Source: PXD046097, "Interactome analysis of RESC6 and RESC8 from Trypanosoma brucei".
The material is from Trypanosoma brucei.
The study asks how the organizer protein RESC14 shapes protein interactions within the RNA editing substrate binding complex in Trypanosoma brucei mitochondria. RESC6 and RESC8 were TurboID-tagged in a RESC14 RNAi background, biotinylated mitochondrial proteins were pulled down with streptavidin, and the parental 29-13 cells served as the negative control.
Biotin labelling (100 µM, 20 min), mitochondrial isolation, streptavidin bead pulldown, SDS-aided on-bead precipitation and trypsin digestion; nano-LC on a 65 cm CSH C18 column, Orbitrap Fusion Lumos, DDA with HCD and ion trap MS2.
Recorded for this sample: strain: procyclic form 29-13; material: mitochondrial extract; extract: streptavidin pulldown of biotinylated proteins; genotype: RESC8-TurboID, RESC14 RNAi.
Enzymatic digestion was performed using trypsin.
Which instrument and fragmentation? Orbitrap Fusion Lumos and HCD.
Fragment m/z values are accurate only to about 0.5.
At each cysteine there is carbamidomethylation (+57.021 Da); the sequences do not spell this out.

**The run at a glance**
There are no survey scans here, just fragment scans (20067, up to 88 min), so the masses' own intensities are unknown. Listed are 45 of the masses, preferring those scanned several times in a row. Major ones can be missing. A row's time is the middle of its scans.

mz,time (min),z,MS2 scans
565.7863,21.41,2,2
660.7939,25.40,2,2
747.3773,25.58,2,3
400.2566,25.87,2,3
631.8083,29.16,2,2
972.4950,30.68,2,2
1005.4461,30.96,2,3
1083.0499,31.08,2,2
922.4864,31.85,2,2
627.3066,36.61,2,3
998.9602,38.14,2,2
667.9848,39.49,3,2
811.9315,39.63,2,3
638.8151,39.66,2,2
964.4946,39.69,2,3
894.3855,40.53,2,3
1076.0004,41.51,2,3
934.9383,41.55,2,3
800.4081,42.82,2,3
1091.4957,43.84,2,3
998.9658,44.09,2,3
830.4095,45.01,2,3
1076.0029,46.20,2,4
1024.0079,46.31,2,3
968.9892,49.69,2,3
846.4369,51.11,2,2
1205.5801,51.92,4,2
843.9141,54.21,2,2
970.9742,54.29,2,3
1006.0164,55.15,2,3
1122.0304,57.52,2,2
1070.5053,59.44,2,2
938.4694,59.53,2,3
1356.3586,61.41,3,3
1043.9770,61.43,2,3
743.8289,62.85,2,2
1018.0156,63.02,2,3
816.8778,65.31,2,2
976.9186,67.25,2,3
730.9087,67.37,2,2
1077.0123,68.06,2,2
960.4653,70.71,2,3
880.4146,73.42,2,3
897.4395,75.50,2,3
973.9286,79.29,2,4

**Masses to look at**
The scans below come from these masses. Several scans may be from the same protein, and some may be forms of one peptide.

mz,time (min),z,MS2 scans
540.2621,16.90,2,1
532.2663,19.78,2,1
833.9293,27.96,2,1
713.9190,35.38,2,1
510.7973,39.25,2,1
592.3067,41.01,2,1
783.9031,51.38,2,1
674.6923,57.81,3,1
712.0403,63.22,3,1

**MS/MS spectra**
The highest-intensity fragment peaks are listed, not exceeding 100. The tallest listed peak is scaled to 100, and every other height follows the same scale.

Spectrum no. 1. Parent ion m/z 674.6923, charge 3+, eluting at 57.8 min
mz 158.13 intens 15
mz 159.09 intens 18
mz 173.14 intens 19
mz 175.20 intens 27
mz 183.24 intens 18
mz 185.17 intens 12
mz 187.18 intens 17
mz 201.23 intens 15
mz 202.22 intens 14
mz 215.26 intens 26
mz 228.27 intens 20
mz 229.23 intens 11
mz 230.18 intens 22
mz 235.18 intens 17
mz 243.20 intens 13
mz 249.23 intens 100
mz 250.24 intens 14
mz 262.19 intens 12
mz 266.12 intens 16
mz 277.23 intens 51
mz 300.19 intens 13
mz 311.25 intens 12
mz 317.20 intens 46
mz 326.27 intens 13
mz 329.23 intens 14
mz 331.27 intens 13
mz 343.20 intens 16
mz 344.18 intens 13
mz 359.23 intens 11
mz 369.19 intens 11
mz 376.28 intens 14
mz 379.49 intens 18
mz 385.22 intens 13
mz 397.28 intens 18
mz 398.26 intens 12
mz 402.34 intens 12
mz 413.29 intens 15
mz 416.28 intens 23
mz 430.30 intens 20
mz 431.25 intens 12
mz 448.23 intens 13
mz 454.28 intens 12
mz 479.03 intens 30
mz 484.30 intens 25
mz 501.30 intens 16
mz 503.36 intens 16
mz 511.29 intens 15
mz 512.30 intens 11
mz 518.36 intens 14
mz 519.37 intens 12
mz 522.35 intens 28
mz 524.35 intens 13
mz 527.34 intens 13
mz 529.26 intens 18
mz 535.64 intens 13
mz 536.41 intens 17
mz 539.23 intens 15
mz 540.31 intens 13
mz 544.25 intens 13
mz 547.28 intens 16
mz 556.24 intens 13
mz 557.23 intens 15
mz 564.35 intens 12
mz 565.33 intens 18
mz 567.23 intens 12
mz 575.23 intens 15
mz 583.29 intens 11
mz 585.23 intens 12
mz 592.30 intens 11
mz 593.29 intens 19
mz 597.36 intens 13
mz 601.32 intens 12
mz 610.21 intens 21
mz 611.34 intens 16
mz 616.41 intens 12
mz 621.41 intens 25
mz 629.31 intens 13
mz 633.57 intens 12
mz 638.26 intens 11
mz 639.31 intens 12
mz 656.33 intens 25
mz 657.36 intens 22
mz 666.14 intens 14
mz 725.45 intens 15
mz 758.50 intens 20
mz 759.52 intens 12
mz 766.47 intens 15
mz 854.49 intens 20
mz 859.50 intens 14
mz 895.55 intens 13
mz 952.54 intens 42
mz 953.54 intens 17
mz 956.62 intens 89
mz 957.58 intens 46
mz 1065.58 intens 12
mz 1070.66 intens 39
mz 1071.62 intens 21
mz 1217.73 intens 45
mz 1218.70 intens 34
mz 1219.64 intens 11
Match: LYVSNDIFNPTHVYLAR
P(correct): 0.99
Annotation:
mz,ion
158.13,y1-NH3
175.20,y1
249.23,a2
277.23,b2
359.23,y3
376.28,b3
479.03,y8++
522.35,y4
621.41,y5
666.14,y11++
758.50,y6
759.52,y6 M+1
859.50,y7
952.54,b8
953.54,b8 M+1
956.62,y8
957.58,y8 M+1
1070.66,y9
1071.62,y9 M+1
1217.73,y10
1218.70,y10 M+1

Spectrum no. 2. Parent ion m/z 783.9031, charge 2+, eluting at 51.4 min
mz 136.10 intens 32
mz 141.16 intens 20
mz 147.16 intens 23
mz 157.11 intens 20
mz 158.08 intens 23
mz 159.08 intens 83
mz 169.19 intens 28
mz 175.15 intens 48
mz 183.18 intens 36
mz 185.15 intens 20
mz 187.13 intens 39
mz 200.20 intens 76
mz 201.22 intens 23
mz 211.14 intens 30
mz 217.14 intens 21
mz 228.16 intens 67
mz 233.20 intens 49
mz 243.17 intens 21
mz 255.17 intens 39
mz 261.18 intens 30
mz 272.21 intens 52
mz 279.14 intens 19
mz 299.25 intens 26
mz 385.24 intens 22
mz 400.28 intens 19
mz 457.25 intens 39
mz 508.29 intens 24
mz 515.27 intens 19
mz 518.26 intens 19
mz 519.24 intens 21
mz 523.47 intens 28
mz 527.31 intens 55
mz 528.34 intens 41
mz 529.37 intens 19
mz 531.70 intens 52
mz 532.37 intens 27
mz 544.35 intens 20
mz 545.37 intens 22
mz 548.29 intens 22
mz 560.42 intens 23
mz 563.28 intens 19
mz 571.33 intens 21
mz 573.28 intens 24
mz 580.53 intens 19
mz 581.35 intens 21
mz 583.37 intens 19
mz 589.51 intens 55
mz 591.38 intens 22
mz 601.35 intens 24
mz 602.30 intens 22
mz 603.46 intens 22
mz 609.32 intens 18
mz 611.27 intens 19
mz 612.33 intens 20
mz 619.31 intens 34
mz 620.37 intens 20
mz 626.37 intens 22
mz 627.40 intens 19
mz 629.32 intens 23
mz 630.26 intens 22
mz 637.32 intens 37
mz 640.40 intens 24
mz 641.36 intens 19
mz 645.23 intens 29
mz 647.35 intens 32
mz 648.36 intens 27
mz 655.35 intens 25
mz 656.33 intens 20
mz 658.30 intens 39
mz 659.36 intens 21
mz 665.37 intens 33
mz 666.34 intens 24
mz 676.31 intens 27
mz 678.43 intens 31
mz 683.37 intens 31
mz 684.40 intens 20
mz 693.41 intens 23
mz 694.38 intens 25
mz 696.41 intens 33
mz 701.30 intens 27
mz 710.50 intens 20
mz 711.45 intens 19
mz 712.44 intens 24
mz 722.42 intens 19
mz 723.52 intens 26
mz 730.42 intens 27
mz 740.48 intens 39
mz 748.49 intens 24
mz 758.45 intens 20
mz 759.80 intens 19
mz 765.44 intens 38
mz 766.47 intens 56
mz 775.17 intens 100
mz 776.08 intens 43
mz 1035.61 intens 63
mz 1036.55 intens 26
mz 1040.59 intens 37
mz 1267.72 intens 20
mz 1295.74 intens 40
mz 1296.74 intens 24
Match: no peptide assigned

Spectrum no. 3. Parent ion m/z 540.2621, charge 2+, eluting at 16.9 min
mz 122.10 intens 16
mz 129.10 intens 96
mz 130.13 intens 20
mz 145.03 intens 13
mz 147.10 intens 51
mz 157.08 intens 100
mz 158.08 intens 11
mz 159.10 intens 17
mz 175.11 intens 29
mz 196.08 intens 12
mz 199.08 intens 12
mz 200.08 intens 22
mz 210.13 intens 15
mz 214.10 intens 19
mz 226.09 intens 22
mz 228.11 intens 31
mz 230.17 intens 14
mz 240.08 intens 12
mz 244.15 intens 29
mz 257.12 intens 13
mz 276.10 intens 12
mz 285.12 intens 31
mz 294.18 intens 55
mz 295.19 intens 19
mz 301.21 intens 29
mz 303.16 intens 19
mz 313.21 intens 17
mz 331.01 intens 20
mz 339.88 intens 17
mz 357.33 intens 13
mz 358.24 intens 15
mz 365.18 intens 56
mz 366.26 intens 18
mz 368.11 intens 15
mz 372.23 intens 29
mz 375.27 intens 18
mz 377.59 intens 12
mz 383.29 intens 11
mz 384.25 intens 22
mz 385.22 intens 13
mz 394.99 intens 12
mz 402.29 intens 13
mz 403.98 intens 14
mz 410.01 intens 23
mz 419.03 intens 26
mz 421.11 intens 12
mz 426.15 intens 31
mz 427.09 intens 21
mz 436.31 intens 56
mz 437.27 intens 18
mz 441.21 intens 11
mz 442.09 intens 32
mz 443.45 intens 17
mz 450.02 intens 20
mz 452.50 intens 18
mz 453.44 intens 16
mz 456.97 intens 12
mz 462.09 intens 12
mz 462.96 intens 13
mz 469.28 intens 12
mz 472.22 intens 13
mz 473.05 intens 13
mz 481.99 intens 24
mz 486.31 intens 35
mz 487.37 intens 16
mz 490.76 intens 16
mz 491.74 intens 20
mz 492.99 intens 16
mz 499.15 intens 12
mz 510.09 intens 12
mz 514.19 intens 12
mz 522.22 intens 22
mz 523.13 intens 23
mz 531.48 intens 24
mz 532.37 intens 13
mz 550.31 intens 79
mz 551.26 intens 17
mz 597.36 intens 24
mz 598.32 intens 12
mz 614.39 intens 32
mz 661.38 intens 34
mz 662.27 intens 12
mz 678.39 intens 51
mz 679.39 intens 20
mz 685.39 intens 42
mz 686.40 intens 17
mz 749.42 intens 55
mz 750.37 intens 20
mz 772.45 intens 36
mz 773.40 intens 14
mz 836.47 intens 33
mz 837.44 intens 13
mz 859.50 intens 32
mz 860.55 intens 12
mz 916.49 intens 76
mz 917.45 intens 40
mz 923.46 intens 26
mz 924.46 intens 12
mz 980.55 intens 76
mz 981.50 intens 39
Match: VGSSAQNAAM[Oxidation]K
P(correct): 0.99
Annotation:
mz,ion
129.10,a2
147.10,y1
157.08,b2
226.09,b3-H2O
244.15,b3
294.18,y2
303.16,a4
313.21,b4-H2O
339.88,y6++
365.18,y3
366.26,y3 M+1
375.27,y7++
384.25,b5-H2O
402.29,b5
436.31,y4
437.27,y4 M+1
531.48,prec-H2O++
550.31,y5
551.26,y5 M+1
678.39,y6
679.39,y6 M+1
749.42,y7
750.37,y7 M+1
836.47,y8
837.44,y8 M+1
923.46,y9
924.46,y9 M+1
980.55,y10
981.50,y10 M+1

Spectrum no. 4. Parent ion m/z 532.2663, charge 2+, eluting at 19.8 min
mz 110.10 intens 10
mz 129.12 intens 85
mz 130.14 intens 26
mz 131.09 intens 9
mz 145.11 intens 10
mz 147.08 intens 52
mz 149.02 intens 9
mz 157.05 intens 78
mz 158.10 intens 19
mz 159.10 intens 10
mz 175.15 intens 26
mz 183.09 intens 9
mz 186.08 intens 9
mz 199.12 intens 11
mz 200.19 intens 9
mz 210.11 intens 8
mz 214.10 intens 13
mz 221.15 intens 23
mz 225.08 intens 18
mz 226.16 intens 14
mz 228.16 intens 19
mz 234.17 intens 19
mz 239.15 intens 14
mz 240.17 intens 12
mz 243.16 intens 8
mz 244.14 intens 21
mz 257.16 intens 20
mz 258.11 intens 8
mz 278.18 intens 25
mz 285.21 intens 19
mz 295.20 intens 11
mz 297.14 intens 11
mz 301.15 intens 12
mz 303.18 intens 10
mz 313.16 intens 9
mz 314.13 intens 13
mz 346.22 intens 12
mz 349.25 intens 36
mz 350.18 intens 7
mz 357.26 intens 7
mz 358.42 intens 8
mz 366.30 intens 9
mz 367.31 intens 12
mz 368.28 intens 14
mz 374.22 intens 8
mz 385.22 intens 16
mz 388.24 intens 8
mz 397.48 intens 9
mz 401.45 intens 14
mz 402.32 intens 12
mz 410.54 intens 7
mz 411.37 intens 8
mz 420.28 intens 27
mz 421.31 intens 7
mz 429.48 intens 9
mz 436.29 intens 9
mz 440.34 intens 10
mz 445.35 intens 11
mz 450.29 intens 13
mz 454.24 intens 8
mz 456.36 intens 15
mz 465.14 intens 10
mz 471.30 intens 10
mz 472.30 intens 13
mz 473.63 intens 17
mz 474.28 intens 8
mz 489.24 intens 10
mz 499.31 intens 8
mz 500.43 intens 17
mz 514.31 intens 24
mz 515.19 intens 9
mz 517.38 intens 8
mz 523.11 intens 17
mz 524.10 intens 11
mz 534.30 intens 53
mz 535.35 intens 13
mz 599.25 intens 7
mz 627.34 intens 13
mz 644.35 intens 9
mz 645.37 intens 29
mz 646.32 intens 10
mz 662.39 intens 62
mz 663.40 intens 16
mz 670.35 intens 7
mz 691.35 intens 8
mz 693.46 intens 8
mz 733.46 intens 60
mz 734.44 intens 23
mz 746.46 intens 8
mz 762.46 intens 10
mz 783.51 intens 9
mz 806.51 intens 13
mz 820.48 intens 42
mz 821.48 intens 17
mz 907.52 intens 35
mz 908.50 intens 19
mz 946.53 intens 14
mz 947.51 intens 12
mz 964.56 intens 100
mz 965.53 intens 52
Against scan 3, the neutral mass is about 15.99 Da lighter. Shared peaks include scan 3's b2, b3 and y1. Moved by the same mass: that scan's y2 to 278.18, y3 to 349.25, y4 to 420.28, y5 to 534.30, y6 to 662.39.
Match: VGSSAQNAAMK
P(correct): 0.99
Annotation:
mz,ion
129.12,a2
147.08,y1
157.05,b2
244.14,b3
278.18,y2
303.18,a4
313.16,b4-H2O
349.25,y3
350.18,y3 M+1
367.31,y7++
374.22,a5
420.28,y4
421.31,y4 M+1
454.24,y9++
517.38,y5-NH3
534.30,y5
535.35,y5 M+1
627.34,b7-NH3
644.35,b7
645.37,y6-NH3
646.32,y6-NH3 M+1
662.39,y6
663.40,y6 M+1
733.46,y7
734.44,y7 M+1
820.48,y8
821.48,y8 M+1
907.52,y9
908.50,y9 M+1
946.53,y10-H2O
964.56,y10
965.53,y10 M+1

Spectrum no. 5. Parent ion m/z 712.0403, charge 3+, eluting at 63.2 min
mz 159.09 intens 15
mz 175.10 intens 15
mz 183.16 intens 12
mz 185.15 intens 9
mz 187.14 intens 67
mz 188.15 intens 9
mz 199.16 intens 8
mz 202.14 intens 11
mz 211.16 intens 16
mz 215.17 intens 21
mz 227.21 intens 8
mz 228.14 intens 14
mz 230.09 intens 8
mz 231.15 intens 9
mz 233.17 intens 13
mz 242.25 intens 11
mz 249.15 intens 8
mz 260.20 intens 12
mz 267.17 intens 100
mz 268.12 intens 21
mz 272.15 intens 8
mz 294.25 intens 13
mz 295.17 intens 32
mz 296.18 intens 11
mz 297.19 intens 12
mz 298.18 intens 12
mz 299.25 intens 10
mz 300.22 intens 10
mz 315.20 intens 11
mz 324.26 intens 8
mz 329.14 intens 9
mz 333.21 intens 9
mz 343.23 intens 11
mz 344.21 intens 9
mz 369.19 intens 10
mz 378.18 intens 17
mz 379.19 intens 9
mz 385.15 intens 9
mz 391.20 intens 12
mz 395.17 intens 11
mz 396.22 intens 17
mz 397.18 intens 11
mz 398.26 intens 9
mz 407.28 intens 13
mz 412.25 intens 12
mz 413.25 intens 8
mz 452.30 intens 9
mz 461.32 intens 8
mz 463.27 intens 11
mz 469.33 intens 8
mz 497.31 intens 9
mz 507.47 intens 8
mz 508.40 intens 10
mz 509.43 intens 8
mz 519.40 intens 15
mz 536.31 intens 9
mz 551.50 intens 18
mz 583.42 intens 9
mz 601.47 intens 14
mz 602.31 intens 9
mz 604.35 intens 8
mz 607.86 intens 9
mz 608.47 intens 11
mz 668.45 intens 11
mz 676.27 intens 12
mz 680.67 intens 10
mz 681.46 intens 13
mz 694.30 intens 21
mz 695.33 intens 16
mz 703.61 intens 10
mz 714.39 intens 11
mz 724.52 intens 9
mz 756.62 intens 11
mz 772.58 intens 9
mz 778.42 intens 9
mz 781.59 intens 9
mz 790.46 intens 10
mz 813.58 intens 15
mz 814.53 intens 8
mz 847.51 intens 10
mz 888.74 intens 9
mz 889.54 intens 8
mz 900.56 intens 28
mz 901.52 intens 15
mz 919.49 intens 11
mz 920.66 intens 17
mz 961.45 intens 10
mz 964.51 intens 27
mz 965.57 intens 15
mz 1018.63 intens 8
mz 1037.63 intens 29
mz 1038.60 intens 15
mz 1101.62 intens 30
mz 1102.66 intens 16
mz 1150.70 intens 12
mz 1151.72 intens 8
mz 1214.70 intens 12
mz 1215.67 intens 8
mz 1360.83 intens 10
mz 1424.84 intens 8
Match: FFTLNSPILHGELEEM[Oxidation]LK
P(correct): 0.99
Annotation:
mz,ion
242.25,y2-H2O
260.20,y2
267.17,a2
295.17,b2
333.21,y5++
378.18,b3-H2O
396.22,b3
407.28,y3
536.31,y4
551.50,y9++
607.86,y10++
756.62,y13++
778.42,y6
790.46,b7-NH3
813.58,y14++
920.66,y16++ or b8
964.51,y8
965.57,y8 M+1
1101.62,y9
1102.66,y9 M+1
1214.70,y10
1215.67,y10 M+1
1424.84,y12

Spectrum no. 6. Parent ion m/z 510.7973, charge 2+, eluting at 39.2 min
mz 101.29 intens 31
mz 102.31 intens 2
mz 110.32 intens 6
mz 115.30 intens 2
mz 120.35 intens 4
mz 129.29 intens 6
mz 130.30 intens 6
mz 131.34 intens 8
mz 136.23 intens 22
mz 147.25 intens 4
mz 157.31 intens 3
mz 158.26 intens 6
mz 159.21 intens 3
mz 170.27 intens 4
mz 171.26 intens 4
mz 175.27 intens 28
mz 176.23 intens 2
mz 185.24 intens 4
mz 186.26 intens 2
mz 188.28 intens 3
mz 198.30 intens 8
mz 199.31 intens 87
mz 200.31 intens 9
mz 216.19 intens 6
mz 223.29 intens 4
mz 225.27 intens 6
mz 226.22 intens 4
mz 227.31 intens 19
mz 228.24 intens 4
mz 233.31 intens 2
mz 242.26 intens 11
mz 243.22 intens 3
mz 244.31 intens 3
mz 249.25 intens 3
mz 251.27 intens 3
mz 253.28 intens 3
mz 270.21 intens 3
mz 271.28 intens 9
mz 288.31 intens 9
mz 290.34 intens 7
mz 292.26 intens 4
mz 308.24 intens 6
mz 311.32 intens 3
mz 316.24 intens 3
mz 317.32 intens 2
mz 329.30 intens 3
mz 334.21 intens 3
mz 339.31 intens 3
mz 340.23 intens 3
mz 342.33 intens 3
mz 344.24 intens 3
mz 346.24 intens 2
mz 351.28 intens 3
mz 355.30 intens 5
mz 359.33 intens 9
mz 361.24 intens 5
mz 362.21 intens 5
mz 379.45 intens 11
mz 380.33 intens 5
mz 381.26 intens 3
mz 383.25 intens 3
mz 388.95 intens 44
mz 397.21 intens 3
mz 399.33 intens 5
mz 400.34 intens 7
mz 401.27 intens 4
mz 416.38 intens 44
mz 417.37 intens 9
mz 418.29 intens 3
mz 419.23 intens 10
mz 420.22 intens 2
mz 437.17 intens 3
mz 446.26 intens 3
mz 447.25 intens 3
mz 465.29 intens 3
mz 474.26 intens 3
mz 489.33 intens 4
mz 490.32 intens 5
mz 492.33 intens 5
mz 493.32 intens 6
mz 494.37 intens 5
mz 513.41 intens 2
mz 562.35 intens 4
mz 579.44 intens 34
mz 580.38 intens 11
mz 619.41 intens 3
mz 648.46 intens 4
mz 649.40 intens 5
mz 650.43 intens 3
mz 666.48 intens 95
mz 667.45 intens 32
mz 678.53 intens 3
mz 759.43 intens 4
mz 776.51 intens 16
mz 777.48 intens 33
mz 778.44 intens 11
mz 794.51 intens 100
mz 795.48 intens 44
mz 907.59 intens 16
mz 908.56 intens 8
Match: LLQSYGALR
P(correct): 0.99
Annotation:
mz,ion
136.23,imm Y
175.27,y1
199.31,a2
227.31,b2
271.28,y2-NH3
288.31,y2
342.33,y3-NH3
355.30,b3
359.33,y3
388.95,y7-H2O++
399.33,y4-NH3
416.38,y4
417.37,y4 M+1
579.44,y5
580.38,y5 M+1
648.46,y6-H2O
649.40,y6-NH3
650.43,y6-NH3 M+1
666.48,y6
667.45,y6 M+1
776.51,y7-H2O
777.48,y7-NH3
778.44,y7-NH3 M+1
794.51,y7
795.48,y7 M+1
907.59,y8
908.56,y8 M+1

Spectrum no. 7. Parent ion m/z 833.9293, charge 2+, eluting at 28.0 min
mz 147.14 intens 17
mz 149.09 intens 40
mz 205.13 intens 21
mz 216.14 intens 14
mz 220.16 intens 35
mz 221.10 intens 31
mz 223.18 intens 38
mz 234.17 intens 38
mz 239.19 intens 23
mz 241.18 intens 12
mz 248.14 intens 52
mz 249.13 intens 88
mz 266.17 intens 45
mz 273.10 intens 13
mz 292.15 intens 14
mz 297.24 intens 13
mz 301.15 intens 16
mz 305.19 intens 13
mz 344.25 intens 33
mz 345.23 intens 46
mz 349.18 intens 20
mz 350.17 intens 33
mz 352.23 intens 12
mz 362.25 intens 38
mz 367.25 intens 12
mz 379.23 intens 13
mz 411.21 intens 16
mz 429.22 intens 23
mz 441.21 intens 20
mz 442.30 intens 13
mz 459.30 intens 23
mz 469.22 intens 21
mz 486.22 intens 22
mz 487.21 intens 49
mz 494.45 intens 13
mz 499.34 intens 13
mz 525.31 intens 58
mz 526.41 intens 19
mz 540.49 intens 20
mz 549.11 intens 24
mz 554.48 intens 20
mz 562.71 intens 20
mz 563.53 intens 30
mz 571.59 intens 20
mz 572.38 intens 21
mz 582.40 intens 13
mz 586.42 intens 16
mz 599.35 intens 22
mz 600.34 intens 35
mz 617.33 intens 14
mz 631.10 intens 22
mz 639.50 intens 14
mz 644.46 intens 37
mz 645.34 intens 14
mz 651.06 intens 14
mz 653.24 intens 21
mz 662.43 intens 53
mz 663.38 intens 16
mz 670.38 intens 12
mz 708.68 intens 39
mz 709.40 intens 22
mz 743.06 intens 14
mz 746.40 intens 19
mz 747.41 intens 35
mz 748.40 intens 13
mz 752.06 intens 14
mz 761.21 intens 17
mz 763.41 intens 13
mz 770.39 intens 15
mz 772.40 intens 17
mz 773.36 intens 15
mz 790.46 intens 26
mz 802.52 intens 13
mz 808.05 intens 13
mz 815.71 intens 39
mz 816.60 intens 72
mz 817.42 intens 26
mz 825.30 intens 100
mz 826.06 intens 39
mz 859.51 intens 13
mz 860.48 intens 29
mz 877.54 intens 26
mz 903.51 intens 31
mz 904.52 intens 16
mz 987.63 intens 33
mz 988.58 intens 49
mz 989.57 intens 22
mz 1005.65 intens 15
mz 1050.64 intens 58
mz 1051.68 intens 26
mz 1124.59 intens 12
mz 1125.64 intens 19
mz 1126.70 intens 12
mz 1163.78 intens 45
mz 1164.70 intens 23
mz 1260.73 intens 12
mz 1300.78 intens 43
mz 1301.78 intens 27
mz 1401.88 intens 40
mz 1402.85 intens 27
Match: QHTHLFLQHYQSK
P(correct): 0.99
Annotation:
mz,ion
147.14,y1
234.17,y2
248.14,b2-H2O
249.13,b2-NH3
266.17,b2
349.18,b3-H2O
350.17,b3-NH3
362.25,y3
367.25,b3
486.22,b4-H2O
487.21,b4-NH3
525.31,y4
526.41,y4 M+1
582.40,y9++
599.35,b5-H2O
600.34,b5-NH3
617.33,b5
651.06,y10++
662.43,y5
663.38,y5 M+1
746.40,b6-H2O
747.41,b6-NH3
748.40,b6-NH3 M+1
790.46,y6
825.30,prec-H2O++
859.51,b7-H2O
860.48,b7-NH3
877.54,b7
903.51,y7
904.52,y7 M+1
987.63,b8-H2O
988.58,b8-NH3
989.57,b8-NH3 M+1
1005.65,b8
1050.64,y8
1051.68,y8 M+1
1124.59,b9-H2O
1125.64,b9-NH3
1126.70,b9-NH3 M+1
1163.78,y9
1164.70,y9 M+1
1300.78,y10
1301.78,y10 M+1
1401.88,y11
1402.85,y11 M+1

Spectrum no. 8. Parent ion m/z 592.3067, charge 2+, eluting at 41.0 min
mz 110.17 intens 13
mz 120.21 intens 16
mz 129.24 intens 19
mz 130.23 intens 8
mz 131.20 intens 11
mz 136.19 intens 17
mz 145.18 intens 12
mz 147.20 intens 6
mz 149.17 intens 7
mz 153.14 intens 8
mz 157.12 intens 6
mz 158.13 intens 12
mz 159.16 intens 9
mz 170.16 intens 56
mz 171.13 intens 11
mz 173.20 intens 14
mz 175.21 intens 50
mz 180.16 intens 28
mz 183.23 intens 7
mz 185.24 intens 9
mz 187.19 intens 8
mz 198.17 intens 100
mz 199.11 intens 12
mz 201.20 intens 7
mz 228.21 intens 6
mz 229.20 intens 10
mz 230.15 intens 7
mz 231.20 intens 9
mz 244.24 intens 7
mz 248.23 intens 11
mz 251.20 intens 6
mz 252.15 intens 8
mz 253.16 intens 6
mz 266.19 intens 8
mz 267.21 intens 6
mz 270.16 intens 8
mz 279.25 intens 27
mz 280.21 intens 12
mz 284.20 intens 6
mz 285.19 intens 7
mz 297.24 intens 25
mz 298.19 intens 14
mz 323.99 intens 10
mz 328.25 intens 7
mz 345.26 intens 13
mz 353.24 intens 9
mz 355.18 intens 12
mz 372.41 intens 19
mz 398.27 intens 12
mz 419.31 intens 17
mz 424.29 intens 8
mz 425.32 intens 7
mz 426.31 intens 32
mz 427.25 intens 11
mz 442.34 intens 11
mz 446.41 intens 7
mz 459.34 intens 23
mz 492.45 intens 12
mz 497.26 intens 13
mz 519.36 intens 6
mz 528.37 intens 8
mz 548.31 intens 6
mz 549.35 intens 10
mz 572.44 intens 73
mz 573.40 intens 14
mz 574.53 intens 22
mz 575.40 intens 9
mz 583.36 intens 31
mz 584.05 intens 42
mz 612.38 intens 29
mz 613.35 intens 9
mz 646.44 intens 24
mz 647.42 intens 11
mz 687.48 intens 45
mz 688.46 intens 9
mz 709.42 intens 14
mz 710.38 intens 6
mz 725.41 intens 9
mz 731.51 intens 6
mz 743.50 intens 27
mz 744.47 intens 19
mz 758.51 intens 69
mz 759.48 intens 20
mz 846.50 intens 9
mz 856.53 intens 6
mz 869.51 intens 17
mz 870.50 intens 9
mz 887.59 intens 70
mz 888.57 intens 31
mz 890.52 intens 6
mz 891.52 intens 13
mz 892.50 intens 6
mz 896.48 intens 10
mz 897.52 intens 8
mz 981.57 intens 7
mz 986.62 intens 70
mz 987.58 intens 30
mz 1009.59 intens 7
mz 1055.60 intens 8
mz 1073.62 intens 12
Match: no confident match

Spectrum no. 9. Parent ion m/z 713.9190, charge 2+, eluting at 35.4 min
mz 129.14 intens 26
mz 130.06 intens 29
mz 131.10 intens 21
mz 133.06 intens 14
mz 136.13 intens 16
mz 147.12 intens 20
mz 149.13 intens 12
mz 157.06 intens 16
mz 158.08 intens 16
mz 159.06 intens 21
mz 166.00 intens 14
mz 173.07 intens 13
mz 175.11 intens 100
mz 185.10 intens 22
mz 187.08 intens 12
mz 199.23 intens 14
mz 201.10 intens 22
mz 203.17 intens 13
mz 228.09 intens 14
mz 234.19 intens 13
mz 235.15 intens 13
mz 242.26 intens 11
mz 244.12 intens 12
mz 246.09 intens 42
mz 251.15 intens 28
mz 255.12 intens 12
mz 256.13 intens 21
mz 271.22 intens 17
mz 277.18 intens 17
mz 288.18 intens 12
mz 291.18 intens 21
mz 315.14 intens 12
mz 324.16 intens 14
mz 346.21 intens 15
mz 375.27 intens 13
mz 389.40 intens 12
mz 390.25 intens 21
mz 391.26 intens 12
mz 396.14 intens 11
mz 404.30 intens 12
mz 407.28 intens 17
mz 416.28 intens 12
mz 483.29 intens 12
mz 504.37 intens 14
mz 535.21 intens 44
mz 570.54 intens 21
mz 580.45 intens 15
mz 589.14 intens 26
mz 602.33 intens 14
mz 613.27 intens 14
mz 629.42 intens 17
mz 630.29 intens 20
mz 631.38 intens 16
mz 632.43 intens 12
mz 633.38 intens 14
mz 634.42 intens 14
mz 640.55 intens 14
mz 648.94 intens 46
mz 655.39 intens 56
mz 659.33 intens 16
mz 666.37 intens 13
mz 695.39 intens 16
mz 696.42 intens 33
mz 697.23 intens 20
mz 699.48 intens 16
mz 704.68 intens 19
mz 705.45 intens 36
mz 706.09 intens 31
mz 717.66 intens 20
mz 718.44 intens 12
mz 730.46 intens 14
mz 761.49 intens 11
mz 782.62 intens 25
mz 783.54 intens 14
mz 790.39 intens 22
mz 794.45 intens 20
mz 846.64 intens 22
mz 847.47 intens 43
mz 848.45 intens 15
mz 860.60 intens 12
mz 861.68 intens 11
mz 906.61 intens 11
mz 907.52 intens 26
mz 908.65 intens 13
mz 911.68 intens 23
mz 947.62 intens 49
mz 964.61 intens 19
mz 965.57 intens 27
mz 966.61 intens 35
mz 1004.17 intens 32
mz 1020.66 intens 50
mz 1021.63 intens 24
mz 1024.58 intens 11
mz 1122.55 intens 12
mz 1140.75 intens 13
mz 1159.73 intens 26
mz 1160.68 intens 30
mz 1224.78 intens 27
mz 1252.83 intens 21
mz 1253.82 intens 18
Relative to scan 6, this peptide measures about 406.24 Da heavier. Shared peaks include that scan's y1, y2, y4, y6, y7 and y8. Moved by the same mass: scan 6's b2 to 633.38 (b5 here), b3 to 761.49 (b6 here).
Match: IHRLLQSYGALR
P(correct): 0.99
Annotation:
mz,ion
136.13,imm Y
157.06,y1-H2O
175.11,y1
251.15,b2
271.22,y2-NH3
288.18,y2
390.25,b3-NH3
407.28,b3
416.28,y4
633.38,b5
666.37,y6
761.49,b6
794.45,y7
907.52,y8
908.65,y8 M+1
1020.66,y9
1021.63,y9 M+1
1122.55,b10-NH3
1252.83,b11
1253.82,b11 M+1

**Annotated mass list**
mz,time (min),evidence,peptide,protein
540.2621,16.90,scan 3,VGSSAQNAAM[Oxidation]K,Tb427.07.7420
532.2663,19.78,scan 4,VGSSAQNAAMK,Tb427.07.7420
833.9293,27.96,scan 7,QHTHLFLQHYQSK,Tb427.07.7420
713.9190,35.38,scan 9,IHRLLQSYGALR,Tb427.07.7420
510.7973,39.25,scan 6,LLQSYGALR,Tb427.07.7420
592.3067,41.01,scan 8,no label,-
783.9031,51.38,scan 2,no label,-
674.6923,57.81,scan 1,LYVSNDIFNPTHVYLAR,Uncharacterized protein (Q57ZA3)
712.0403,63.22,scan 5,FFTLNSPILHGELEEM[Oxidation]LK,Tb427.07.7420

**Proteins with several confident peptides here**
- Scans 3, 4, 5, 6, 7 and 9: 5 peptides of ATP synthase subunit alpha, mitochondrial (Tb427.07.7420, Q9GS23). These scans cover residues 253-264, 411-421 and 530-560 of its 584 residues.